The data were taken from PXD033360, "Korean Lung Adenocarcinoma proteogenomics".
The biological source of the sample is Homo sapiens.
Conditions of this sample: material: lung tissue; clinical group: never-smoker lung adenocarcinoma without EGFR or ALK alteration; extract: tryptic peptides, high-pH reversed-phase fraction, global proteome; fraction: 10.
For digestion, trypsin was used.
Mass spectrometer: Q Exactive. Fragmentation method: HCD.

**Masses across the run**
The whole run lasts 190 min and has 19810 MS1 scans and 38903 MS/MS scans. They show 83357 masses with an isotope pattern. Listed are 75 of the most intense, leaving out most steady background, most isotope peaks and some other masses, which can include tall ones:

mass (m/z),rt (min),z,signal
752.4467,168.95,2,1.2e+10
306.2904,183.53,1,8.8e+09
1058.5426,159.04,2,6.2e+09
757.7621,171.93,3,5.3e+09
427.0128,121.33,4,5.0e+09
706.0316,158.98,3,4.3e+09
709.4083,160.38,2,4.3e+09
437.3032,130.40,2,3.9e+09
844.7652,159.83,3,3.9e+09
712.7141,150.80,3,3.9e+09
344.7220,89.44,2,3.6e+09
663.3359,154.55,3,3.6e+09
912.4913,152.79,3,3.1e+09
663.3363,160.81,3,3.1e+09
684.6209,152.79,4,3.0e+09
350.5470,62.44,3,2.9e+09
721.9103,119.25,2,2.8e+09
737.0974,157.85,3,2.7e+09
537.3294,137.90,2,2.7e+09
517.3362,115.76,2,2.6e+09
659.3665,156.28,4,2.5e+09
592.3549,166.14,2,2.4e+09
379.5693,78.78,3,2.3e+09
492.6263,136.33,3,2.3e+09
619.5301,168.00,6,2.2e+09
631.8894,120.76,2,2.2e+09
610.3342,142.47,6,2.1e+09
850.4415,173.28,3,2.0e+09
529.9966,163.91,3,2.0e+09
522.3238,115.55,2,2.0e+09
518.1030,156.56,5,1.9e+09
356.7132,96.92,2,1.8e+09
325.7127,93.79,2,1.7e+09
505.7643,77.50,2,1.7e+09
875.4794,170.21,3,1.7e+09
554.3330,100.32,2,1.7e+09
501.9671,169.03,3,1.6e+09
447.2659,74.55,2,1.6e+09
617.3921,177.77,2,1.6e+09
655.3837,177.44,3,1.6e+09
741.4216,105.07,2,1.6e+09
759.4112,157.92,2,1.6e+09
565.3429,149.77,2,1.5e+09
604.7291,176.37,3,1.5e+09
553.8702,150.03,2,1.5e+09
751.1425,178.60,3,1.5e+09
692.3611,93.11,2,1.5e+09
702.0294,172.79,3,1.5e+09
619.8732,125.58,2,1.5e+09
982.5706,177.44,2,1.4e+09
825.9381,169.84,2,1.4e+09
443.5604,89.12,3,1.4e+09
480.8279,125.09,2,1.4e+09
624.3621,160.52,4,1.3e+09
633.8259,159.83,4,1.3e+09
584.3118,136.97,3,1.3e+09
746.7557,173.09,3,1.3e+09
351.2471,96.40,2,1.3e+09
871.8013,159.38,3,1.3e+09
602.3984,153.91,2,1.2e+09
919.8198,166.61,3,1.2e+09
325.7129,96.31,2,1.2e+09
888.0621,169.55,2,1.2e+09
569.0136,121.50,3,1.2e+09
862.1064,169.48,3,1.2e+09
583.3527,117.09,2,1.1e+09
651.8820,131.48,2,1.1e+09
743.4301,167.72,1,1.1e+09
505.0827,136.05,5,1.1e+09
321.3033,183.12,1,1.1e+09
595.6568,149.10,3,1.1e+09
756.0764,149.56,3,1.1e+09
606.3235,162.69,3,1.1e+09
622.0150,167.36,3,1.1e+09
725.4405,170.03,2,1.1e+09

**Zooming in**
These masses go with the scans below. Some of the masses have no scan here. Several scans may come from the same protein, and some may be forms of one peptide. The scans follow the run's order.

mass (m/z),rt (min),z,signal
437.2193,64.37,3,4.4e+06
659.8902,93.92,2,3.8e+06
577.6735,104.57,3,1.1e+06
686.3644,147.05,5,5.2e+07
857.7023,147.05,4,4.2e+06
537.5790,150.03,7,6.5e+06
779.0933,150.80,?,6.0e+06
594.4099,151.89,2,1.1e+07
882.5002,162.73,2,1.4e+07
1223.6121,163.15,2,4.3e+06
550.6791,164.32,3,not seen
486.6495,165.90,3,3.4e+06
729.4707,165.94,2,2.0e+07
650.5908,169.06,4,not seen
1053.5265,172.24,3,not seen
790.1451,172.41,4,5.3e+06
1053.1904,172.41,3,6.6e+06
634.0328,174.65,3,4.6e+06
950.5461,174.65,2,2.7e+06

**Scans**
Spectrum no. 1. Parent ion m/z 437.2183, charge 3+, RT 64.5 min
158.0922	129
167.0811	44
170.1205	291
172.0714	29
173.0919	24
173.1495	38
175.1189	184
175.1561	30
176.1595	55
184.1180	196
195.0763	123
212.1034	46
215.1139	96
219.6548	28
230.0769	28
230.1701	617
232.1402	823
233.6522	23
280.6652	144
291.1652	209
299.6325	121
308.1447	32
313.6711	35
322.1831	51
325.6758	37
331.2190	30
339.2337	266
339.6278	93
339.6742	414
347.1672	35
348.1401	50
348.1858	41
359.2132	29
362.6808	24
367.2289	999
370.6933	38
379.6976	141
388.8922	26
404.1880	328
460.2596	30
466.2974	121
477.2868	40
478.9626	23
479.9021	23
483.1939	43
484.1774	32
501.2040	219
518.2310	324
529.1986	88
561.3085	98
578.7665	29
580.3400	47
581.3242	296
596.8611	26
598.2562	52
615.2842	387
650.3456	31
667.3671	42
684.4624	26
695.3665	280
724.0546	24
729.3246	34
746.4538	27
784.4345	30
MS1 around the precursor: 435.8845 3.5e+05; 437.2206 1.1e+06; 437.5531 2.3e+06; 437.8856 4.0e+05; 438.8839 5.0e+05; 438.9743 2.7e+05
Matched peaks:
  158.0922 y1-17
  172.0714 internal-NG
  175.1189 y1
  184.1180 b1(2+)
  212.1034 internal-NP
  215.1139 y2-17
  230.0769 internal-DN
  230.1701 intact tag
  232.1402 y2
  233.6522 b2(2+)
  291.1652 b3(2+)
  299.6325 y6-17(2+)
  308.1447 y6(2+)
  339.2337 a1
  339.6742 b4-17(2+)
  347.1672 y3
  348.1858 b4(2+)
  367.2289 b1
  404.1880 y4
  466.2974 b2
  501.2040 y5-17
  518.2310 y5
  581.3242 b3
  598.2562 y6-17
  615.2842 y6
  667.3671 a4
  695.3665 b4
  729.3246 y7
Best match: (tmt)-HVDNPNGDGR (very strong, 99%)
Protein: Egl nine homolog 1 (EGLN1, Q9GZT9) (or a close relative)

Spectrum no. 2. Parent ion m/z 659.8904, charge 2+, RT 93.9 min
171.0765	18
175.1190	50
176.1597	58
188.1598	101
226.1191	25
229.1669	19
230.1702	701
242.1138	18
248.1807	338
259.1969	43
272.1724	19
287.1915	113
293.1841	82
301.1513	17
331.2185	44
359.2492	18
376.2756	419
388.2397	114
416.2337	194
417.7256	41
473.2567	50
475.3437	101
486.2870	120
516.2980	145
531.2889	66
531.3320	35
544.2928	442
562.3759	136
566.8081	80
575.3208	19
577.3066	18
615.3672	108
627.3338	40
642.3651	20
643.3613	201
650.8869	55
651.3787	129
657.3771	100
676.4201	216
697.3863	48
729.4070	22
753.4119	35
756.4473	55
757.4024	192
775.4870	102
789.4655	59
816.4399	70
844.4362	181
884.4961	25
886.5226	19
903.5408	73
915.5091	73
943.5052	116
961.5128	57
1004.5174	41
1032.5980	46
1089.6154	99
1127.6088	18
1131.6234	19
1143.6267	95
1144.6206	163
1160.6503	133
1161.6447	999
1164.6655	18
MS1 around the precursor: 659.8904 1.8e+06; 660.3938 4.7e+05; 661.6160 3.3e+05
Matched peaks:
  230.1702 intact tag
  259.1969 a1
  287.1915 b1
  301.1513 internal-VNS
  359.2492 y1-17
  376.2756 y1
  416.2337 b2
  475.3437 y2
  516.2980 a3
  544.2928 b3
  562.3759 y3
  615.3672 a4
  643.3613 b4
  650.8869 prec-18(2+)
  651.3787 prec-17(2+)
  676.4201 y4
  729.4070 a5
  757.4024 b5
  775.4870 y5
  816.4399 a6
  844.4362 b6
  886.5226 y6-17
  903.5408 y6
  915.5091 a7
  943.5052 b7
Best match: (tmt)-GEQVNSVK(tmt) (very strong, 99%)
Protein: Unconventional myosin-Ia (MYO1A, Q9UBC5)

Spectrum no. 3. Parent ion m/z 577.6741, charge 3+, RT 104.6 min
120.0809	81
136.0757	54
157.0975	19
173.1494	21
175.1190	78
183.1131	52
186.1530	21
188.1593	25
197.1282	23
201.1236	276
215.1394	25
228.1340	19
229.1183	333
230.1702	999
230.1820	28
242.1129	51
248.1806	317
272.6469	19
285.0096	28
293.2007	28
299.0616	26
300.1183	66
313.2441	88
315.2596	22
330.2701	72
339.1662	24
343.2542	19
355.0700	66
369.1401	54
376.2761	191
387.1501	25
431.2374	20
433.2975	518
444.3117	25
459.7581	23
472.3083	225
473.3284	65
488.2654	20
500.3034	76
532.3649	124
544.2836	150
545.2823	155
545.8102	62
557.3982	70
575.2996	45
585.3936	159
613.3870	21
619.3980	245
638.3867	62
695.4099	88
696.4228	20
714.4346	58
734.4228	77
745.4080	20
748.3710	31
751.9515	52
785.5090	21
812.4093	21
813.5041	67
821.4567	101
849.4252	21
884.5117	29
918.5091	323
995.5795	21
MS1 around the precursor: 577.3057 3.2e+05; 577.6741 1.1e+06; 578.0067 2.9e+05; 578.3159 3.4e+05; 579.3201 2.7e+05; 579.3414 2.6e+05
Matched peaks:
  157.0975 internal-VG
  201.1236 a2
  228.1340 internal-LN
  229.1183 b2
  230.1702 intact tag
  300.1183 internal-PSD
  376.2761 y1
  387.1501 internal-PSDS
  433.2975 y2
  444.3117 internal-NK(tmt)-28
  459.7581 y7(2+)
  472.3083 internal-NK(tmt)
  532.3649 y3
  585.3936 internal-LNK(tmt)
  619.3980 y4
  638.3867 y8(2+)
  695.4099 y9(2+)
  714.4346 internal-ELNK(tmt)
  734.4228 y5
  751.9515 y10(2+)
  785.5090 a5
  813.5041 b5
  821.4567 y6
  918.5091 y7
Best match: VELNK(tmt)PSDSVGK(tmt) (very strong, 99%)
Protein: Egl nine homolog 1 (EGLN1, Q9GZT9)

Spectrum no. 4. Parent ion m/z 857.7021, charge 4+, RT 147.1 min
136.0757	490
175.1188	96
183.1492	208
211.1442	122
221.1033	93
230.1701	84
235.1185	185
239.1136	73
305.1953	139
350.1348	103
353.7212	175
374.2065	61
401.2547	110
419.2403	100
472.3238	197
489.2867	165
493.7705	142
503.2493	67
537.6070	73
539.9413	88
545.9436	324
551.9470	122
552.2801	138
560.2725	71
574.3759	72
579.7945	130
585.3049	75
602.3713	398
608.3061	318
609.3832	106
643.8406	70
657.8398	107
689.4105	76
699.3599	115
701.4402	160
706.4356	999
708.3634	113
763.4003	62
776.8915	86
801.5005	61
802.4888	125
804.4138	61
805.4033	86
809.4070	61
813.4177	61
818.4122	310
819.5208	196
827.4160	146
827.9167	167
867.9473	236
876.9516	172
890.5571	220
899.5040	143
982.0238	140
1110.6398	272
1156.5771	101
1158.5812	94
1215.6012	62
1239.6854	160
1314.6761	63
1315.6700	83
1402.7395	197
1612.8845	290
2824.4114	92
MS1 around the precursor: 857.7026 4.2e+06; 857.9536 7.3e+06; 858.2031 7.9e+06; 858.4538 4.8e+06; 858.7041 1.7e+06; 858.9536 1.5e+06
Matched peaks:
  136.0757 immonium Y
  175.1188 y1
  183.1492 internal-PI-28
  211.1442 internal-PI
  221.1033 internal-TH-18
  230.1701 intact tag
  235.1185 internal-PH
  239.1136 internal-TH
  305.1953 y5(2+)
  350.1348 internal-YEG
  353.7212 y6(2+)
  374.2065 internal-PIY
  419.2403 internal-ALPH
  472.3238 y4
  489.2867 b3
  503.2493 internal-PIYE
  560.2725 internal-PIYEG
  574.3759 a4
  602.3713 b4
  609.3832 y5
  689.4105 y6-17
  701.4402 b5
  706.4356 y6
  802.4888 y7-17
  819.5208 y7
  890.5571 y8
  1110.6398 y10
  1239.6854 y11
  1402.7395 y12
  1612.8845 y14
Best match: (tmt)-TTGIVMDSGDGVTHIVPIYEGYALPHAILR picked at isotope +3 (strong, 90%)
Protein: Beta-actin-like protein 2 (ACTBL2, Q562R1)

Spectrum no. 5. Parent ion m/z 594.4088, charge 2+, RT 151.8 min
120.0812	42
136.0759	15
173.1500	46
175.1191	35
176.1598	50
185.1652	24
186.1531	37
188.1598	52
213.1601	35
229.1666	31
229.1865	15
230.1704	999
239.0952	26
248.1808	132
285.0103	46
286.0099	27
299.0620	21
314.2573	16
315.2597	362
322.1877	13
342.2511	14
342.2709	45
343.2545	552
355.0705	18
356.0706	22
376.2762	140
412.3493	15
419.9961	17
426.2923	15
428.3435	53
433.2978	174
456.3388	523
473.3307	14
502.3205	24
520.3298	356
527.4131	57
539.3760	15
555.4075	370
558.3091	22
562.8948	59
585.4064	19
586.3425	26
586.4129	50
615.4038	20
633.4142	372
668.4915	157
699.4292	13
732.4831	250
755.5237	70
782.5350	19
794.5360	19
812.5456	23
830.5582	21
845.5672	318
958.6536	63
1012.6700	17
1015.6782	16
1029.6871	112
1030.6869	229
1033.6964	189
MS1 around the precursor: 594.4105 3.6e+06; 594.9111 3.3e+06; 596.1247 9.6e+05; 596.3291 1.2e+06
Matched peaks:
  185.1652 internal-LV-28
  213.1601 internal-LV
  230.1704 intact tag
  315.2597 a1
  343.2545 b1
  376.2762 y1
  428.3435 a2
  433.2978 y2
  456.3388 b2
  502.3205 y3-18
  520.3298 y3
  527.4131 a3
  555.4075 b3
  585.4064 prec-18(2+)
  615.4038 y4-18
  633.4142 y4
  668.4915 b4
  732.4831 y5
  755.5237 b5
  794.5360 b6-18
  812.5456 b6
  845.5672 y6
Best match: (tmt)-ILVLSGK(tmt) (very strong, 99%)
Protein: Cytosolic Fe-S cluster assembly factor NUBP1 (NUBP1, P53384) (or a close relative)

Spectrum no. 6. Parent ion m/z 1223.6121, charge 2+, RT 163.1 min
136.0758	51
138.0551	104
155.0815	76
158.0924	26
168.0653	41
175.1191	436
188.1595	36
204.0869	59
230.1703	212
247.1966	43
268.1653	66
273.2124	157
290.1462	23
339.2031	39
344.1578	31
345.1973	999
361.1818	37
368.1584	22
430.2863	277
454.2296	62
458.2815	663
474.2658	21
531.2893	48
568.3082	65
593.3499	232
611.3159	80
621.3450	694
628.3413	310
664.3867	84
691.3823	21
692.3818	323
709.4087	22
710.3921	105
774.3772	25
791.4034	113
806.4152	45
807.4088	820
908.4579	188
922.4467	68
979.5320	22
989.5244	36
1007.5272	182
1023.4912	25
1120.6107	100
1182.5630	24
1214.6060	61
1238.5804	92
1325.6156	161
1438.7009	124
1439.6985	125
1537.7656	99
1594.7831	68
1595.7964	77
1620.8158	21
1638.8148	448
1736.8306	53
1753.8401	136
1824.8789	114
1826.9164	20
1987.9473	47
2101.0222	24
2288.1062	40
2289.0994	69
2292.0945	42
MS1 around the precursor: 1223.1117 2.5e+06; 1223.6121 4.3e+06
Matched peaks:
  136.0758 immonium Y
  155.0815 internal-PG
  158.0924 y1-17
  175.1191 y1
  230.1703 intact tag
  268.1653 internal-PGI
  290.1462 y2
  339.2031 internal-PGIA
  344.1578 y3-17
  345.1973 b1
  361.1818 y3
  430.2863 a2
  454.2296 internal-PGIAD
  458.2815 b2
  474.2658 y4
  531.2893 y5
  593.3499 a3
  611.3159 y6-17
  621.3450 b3
  628.3413 y6
  664.3867 a4
  692.3818 b4
  774.3772 y7-17
  791.4034 y7
  1214.6060 prec-18(2+)
  1736.8306 y17-18
Best match: (tmt)-DLYANTVLSGGSTM(ox)YPGIADR (very strong, 99%)
Protein: Beta-actin-like protein 2 (ACTBL2, Q562R1)

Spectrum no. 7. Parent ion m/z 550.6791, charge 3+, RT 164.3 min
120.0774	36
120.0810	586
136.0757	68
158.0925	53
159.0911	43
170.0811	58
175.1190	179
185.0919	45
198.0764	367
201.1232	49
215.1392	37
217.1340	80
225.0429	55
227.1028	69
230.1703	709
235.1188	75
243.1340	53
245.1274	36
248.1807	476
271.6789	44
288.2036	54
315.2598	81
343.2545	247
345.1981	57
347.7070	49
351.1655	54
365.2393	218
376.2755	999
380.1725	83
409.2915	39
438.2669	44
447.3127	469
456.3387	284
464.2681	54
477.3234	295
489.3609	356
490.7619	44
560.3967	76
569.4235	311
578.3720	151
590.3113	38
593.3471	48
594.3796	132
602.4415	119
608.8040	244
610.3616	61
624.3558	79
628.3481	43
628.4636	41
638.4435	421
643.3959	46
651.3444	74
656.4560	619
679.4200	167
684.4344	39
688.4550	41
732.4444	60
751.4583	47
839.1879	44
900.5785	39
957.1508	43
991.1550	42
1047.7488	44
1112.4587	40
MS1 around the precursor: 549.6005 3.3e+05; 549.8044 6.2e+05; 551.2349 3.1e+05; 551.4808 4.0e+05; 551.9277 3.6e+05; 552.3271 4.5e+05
Matched peaks:
  120.0810 immonium F
  185.0919 internal-SP
  201.1232 internal-LS
  217.1340 internal-PF-28
  230.1703 intact tag
  245.1274 internal-PF
  315.2598 a1
  343.2545 b1
  376.2755 y1
  456.3387 b2
  477.3234 y2
  569.4235 b3
  578.3720 y3
  628.4636 a4
  638.4435 b4-18
  656.4560 b4
  679.4200 y4
  732.4444 y5-18
  900.5785 b6
Best match: (tmt)-IILSPFATTTK(tmt) (very strong, 99%)
Protein: SH3 domain-binding protein 4 (SH3BP4, Q9P0V3)

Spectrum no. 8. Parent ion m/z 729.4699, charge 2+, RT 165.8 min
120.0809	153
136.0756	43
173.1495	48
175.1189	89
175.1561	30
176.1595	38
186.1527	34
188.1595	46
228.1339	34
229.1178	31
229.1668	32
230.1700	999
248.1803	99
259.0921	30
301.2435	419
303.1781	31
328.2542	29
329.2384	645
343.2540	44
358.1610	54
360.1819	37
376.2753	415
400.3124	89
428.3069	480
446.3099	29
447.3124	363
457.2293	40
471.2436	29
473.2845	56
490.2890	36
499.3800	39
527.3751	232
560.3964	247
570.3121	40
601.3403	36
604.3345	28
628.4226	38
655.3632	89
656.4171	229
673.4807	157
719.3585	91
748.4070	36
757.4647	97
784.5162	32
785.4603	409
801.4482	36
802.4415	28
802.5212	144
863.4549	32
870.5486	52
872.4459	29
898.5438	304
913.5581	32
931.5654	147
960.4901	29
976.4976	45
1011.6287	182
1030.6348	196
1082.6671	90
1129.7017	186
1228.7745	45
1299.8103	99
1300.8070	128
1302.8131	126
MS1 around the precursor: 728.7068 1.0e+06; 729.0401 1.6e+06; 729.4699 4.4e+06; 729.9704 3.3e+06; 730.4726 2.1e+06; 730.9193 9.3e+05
Matched peaks:
  229.1178 internal-VE
  230.1700 intact tag
  259.0921 internal-EE
  301.2435 a1
  329.2384 b1
  358.1610 internal-VEE
  376.2753 y1
  400.3124 a2
  428.3069 b2
  447.3124 y2
  457.2293 internal-VVEE
  471.2436 internal-VEEL
  499.3800 a3
  527.3751 b3
  560.3964 y3
  628.4226 a4
  656.4171 b4
  673.4807 y4
  757.4647 a5
  784.5162 y5-18
  785.4603 b5
  802.5212 y5
  870.5486 a6
  898.5438 b6
  913.5581 y6-18
  931.5654 y6
  1011.6287 b7
  1030.6348 y7
  1082.6671 b8
  1129.7017 y8
Best match: (tmt)-VVVEELLAK(tmt) (very strong, 99%)
Protein: Serine/threonine-protein phosphatase 6 regulatory ankyrin repeat subunit B (ANKRD44, Q8N8A2)

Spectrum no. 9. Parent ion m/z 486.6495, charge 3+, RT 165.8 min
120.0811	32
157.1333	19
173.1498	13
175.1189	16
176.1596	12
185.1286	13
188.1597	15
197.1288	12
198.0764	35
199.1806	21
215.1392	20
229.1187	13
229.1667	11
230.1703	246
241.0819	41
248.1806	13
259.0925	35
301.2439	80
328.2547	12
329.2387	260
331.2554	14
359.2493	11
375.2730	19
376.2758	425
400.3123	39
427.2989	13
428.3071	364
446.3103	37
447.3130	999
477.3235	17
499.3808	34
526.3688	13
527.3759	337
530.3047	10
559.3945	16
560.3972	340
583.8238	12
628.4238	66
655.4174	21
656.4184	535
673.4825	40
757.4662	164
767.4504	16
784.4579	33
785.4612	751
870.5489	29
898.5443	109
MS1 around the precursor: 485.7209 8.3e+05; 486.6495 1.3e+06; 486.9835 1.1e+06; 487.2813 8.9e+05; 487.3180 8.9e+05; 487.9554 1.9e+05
Same neutral mass as scan 8, at another charge and at about the same time. The peaks in common include scan 8's b3, b4, b5, b6, y1, y2, y3 and y4.
Matched peaks:
  157.1333 internal-LA-28
  185.1286 internal-LA
  229.1187 internal-VE
  230.1703 intact tag
  241.0819 internal-EE-18
  259.0925 internal-EE
  301.2439 a1
  329.2387 b1
  359.2493 y1-17
  376.2758 y1
  400.3123 a2
  428.3071 b2
  447.3130 y2
  499.3808 a3
  527.3759 b3
  560.3972 y3
  628.4238 a4
  656.4184 b4
  673.4825 y4
  757.4662 a5
  767.4504 b5-18
  785.4612 b5
  870.5489 a6
  898.5443 b6
Best match: (tmt)-VVVEELLAK(tmt) (very strong, 99%)
Protein: Serine/threonine-protein phosphatase 6 regulatory ankyrin repeat subunit B (ANKRD44, Q8N8A2)

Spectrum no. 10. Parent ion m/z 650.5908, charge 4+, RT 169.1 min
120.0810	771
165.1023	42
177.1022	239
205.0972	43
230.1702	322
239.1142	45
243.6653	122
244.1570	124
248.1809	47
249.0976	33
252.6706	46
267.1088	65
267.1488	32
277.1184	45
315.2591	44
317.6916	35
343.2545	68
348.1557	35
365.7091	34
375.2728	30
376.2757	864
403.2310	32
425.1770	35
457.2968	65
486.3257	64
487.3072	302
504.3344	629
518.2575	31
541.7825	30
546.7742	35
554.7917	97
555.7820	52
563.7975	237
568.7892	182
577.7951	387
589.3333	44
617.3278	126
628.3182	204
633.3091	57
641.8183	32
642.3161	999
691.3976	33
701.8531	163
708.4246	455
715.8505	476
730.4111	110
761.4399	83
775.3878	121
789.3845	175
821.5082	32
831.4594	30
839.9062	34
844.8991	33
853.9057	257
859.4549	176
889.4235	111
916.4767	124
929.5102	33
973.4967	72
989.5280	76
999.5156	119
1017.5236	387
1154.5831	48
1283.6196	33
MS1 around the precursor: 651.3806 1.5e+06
Matched peaks:
  120.0810 immonium F
  177.1022 internal-GF-28
  205.0972 internal-GF
  230.1702 intact tag
  239.1142 internal-TH
  244.1570 y2-17(2+)
  249.0976 internal-HE-18
  252.6706 y2(2+)
  267.1088 internal-HE
  277.1184 internal-EF
  315.2591 a1
  317.6916 y3-17(2+)
  343.2545 b1
  348.1557 internal-FEA
  376.2757 y1
  425.1770 internal-EGTH
  457.2968 b2
  486.3257 y2-18
  487.3072 y2-17
  504.3344 y2
  568.7892 b8-18(2+)
  577.7951 b8(2+)
  589.3333 a3
  617.3278 b3
  633.3091 b9-18(2+)
  642.3161 b9(2+)
  691.3976 y4-17
  708.4246 y4
  715.8505 b10(2+)
  730.4111 b4
  789.3845 b11(2+)
  821.5082 y5
  831.4594 a5
  844.8991 b12-18(2+)
  853.9057 b12(2+)
  859.4549 b5
  889.4235 b13(2+)
  916.4767 b6
  989.5280 a7
  999.5156 b7-18
  1017.5236 b7
  1154.5831 b8
  1283.6196 b9
Best match: (tmt)-INC(cam)LEGTHEFFEAIGFQK(tmt) picked at isotope +1 (very strong, 99%)
Protein: UBX domain-containing protein 6 (UBXN6, Q9BZV1)

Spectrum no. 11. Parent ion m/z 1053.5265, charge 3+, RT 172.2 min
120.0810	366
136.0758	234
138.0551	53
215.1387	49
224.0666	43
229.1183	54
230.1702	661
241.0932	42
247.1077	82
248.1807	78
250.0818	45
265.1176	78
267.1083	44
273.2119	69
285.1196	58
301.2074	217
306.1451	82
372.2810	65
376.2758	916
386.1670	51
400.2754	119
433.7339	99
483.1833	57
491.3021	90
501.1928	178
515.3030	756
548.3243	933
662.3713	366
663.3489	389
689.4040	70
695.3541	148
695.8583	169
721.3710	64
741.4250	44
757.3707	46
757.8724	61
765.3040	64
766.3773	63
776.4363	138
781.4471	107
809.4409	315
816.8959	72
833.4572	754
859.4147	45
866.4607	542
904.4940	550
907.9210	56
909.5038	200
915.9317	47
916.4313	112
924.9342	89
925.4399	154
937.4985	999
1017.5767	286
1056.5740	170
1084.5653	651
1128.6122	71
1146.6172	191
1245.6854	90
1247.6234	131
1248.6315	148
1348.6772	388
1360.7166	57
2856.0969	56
Matched peaks:
  120.0810 immonium F
  136.0758 immonium Y
  229.1183 internal-VE
  230.1702 intact tag
  273.2119 a1
  301.2074 b1
  372.2810 a2
  376.2758 y1
  400.2754 b2
  491.3021 y2
  515.3030 b3
  548.3243 y3
  662.3713 b4
  663.3489 y4
  776.4363 y5
  781.4471 a5
  809.4409 b5
  833.4572 y6
  866.4607 b6
  904.4940 y7
  909.5038 a7
  937.4985 b7
  1017.5767 y8
  1056.5740 a8
  1084.5653 b8
  1128.6122 y9-18
  1146.6172 y9
  1245.6854 y10
  1247.6234 b9
  1248.6315 b9+i
  1360.7166 y11
Best match: (tmt)-AVDFFGAFYM(ox)SNTTDVELAGLDGDK(tmt) picked at isotope +1 (strong, 85%); else another sequence or form (very weak, 15%)
Protein: Protein transport protein Sec24C (SEC24C, P53992)

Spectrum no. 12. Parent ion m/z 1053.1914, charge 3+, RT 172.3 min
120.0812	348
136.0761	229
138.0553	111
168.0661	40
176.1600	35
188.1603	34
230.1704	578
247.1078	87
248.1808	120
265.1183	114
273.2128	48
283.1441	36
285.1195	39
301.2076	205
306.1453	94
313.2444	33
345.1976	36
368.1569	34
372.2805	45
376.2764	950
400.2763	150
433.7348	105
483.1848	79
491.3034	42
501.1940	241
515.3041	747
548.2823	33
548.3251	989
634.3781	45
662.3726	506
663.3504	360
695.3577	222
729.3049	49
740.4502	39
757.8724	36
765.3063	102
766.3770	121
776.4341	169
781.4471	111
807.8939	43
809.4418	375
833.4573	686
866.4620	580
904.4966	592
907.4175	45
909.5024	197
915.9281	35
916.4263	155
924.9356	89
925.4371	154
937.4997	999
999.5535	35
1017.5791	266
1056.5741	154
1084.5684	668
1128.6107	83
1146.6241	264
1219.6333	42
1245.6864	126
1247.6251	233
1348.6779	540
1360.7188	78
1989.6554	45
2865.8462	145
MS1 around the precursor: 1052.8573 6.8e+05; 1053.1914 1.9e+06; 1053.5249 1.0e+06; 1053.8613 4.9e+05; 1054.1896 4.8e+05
Matched peaks:
  120.0812 immonium F
  136.0761 immonium Y
  230.1704 intact tag
  273.2128 a1
  301.2076 b1
  372.2805 a2
  376.2764 y1
  400.2763 b2
  491.3034 y2
  515.3041 b3
  548.3251 y3
  634.3781 a4
  662.3726 b4
  663.3504 y4
  776.4341 y5
  781.4471 a5
  809.4418 b5
  833.4573 y6
  866.4620 b6
  904.4966 y7
  909.5024 a7
  937.4997 b7
  1017.5791 y8
  1056.5741 a8
  1084.5684 b8
  1128.6107 y9-18
  1146.6241 y9
  1219.6333 a9
  1245.6864 y10
  1247.6251 b9
  1360.7188 y11
Best match: (tmt)-AVDFFGAFYM(ox)SNTTDVELAGLDGDK(tmt) (strong, 90%)
Protein: Protein transport protein Sec24C (SEC24C, P53992)

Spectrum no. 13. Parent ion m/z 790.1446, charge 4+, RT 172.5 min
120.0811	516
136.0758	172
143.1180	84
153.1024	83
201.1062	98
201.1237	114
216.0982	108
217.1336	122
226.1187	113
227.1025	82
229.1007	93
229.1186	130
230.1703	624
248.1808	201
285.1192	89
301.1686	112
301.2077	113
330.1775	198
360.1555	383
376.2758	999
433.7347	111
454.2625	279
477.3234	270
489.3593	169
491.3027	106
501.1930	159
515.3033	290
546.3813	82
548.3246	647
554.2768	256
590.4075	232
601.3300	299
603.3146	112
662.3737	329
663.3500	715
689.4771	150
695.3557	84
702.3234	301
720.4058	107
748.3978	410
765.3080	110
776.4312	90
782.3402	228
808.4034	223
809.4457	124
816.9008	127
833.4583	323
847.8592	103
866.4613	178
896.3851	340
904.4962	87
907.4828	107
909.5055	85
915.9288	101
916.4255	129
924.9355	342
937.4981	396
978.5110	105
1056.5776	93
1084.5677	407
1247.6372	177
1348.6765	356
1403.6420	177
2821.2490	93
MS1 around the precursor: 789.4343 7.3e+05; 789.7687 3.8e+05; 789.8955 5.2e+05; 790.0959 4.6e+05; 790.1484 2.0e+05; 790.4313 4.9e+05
Same neutral mass as scan 12, at another charge and at about the same time. Recurring here: scan 12's b9, y1, y2, y3, y4, y5, y6 and y7.
Matched peaks:
  120.0811 immonium F
  136.0758 immonium Y
  201.1237 internal-VE-28
  216.0982 internal-NT
  229.1186 internal-VE
  230.1703 intact tag
  301.2077 b1
  376.2758 y1
  491.3027 y2
  515.3033 b3
  548.3246 y3
  662.3737 b4
  663.3500 y4
  776.4312 y5
  809.4457 b5
  833.4583 y6
  866.4613 b6
  904.4962 y7
  909.5055 a7
  937.4981 b7
  1056.5776 a8
  1084.5677 b8
  1247.6372 b9
Best match: (tmt)-AVDFFGAFYM(ox)SNTTDVELAGLDGDK(tmt) (very strong, 99%)
Protein: Protein transport protein Sec24C (SEC24C, P53992)

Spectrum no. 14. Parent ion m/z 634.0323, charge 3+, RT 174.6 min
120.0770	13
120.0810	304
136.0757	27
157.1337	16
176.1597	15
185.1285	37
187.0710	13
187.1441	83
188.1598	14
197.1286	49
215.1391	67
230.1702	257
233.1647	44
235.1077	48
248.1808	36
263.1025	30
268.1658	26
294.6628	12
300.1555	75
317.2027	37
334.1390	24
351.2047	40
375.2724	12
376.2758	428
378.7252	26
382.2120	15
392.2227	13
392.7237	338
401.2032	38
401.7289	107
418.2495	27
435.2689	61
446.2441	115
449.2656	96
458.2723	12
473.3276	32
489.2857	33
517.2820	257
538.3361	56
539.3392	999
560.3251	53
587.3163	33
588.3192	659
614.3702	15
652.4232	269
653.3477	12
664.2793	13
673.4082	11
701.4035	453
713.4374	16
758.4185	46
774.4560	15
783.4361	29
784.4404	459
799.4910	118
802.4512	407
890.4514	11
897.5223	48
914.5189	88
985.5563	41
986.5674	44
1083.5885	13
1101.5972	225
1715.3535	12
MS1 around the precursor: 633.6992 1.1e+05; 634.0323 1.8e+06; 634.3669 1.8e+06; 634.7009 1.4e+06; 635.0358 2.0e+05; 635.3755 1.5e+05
Matched peaks:
  120.0810 immonium F
  136.0757 immonium Y
  157.1337 internal-AL-28
  185.1285 internal-AL
  187.0710 internal-AD
  187.1441 internal-LT-28
  197.1286 internal-LT-18
  215.1391 internal-LT
  230.1702 intact tag
  235.1077 internal-DF-28
  263.1025 internal-DF
  300.1555 internal-LAD
  317.2027 b1
  334.1390 internal-ADF
  376.2758 y1
  401.2032 internal-TLAD
  418.2495 a2
  446.2441 b2
  489.2857 a3
  517.2820 b3
  539.3392 y2
  560.3251 a4
  588.3192 b4
  652.4232 y3
  673.4082 a5
  701.4035 b5
  774.4560 a6
  783.4361 y12-18(2+)
  784.4404 b6-18
  799.4910 y4
  802.4512 b6
  897.5223 b7-18
  914.5189 y5
  985.5563 y6
  986.5674 b8
  1083.5885 b9-18
  1101.5972 b9
Best match: (tmt)-SEAALTLADFIYK(tmt) (very strong, 99%)
Protein: Unconventional myosin-Ia (MYO1A, Q9UBC5)

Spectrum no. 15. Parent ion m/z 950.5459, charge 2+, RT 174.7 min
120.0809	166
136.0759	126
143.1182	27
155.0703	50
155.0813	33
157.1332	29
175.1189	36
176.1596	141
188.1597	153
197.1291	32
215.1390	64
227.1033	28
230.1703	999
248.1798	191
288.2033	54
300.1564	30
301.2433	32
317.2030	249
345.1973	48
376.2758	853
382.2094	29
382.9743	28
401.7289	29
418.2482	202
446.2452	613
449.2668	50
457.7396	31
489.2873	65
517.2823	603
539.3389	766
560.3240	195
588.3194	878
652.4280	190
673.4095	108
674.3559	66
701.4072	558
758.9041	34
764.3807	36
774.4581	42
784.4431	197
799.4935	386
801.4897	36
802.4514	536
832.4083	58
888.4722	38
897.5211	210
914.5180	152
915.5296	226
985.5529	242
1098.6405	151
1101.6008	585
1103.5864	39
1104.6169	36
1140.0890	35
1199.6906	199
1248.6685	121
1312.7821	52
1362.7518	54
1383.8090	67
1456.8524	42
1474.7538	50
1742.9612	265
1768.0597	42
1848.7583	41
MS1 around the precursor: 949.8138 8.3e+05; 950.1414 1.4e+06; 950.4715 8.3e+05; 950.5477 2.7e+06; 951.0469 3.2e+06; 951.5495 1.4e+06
Same neutral mass as scan 14, in a different charge state and at about the same time. The peaks in common include scan 14's b6, b9, y1, y2, y3, y4, y5 and y6.
Matched peaks:
  120.0809 immonium F
  136.0759 immonium Y
  197.1291 internal-LT-18
  215.1390 internal-LT
  230.1703 intact tag
  300.1564 internal-LAD
  317.2030 b1
  376.2758 y1
  418.2482 a2
  446.2452 b2
  489.2873 a3
  517.2823 b3
  539.3389 y2
  560.3240 a4
  588.3194 b4
  652.4280 y3
  673.4095 a5
  701.4072 b5
  774.4581 a6
  784.4431 b6-18
  799.4935 y4
  802.4514 b6
  897.5211 b7-18
  914.5180 y5
  915.5296 b7
  985.5529 y6
  1098.6405 y7
  1101.6008 b9
  1199.6906 y8
  1248.6685 b10
  1312.7821 y9
  1383.8090 y10
Best match: (tmt)-SEAALTLADFIYK(tmt) (very strong, 99%)
Protein: Unconventional myosin-Ia (MYO1A, Q9UBC5)

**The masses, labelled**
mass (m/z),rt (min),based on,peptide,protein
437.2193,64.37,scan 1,(tmt)-HVDNPNGDGR,EGLN1 (or a close relative)
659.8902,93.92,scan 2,(tmt)-GEQVNSVK(tmt),MYO1A
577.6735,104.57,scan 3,VELNK(tmt)PSDSVGK(tmt),EGLN1
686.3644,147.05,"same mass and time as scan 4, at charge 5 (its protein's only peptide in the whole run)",(tmt)-TTGIVMDSGDGVTHIVPIYEGYALPHAILR picked at isotope +3,ACTBL2 (rests on one peptide)
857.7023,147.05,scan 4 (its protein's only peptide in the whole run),(tmt)-TTGIVMDSGDGVTHIVPIYEGYALPHAILR picked at isotope +3,ACTBL2 (rests on one peptide)
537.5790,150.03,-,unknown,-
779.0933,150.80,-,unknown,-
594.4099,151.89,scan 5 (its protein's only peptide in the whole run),(tmt)-ILVLSGK(tmt),NUBP1 (or a close relative) (rests on one peptide)
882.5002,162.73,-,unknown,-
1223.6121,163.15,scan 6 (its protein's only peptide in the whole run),(tmt)-DLYANTVLSGGSTM(ox)YPGIADR,ACTBL2 (rests on one peptide)
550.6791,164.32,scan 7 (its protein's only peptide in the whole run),(tmt)-IILSPFATTTK(tmt),SH3BP4 (rests on one peptide)
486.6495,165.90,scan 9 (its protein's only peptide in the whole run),(tmt)-VVVEELLAK(tmt),ANKRD44 (rests on one peptide)
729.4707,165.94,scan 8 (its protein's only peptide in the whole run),(tmt)-VVVEELLAK(tmt),ANKRD44 (rests on one peptide)
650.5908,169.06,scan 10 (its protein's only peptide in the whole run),(tmt)-INC(cam)LEGTHEFFEAIGFQK(tmt) picked at isotope +1,UBXN6 (rests on one peptide)
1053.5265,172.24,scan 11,(tmt)-AVDFFGAFYM(ox)SNTTDVELAGLDGDK(tmt) picked at isotope +1,SEC24C
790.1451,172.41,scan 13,(tmt)-AVDFFGAFYM(ox)SNTTDVELAGLDGDK(tmt),SEC24C
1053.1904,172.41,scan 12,(tmt)-AVDFFGAFYM(ox)SNTTDVELAGLDGDK(tmt),SEC24C
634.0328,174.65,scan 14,(tmt)-SEAALTLADFIYK(tmt),MYO1A
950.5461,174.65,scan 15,(tmt)-SEAALTLADFIYK(tmt),MYO1A

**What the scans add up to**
- Scans 1 and 3: 2 peptides of Egl nine homolog 1 (EGLN1, Q9GZT9). These scans cover residues 313-322 and 412-423 of its 426 residues. 1 of the peptides could also come from a close relative.
- Scans 2, 14 and 15: 2 peptides of Unconventional myosin-Ia (MYO1A, Q9UBC5). These scans cover residues 125-132 and 769-781 of its 1043 residues.
- Scans 4 and 6: 2 peptides of Beta-actin-like protein 2 (ACTBL2, Q562R1). These scans cover residues 149-178 and 293-313 of its 376 residues.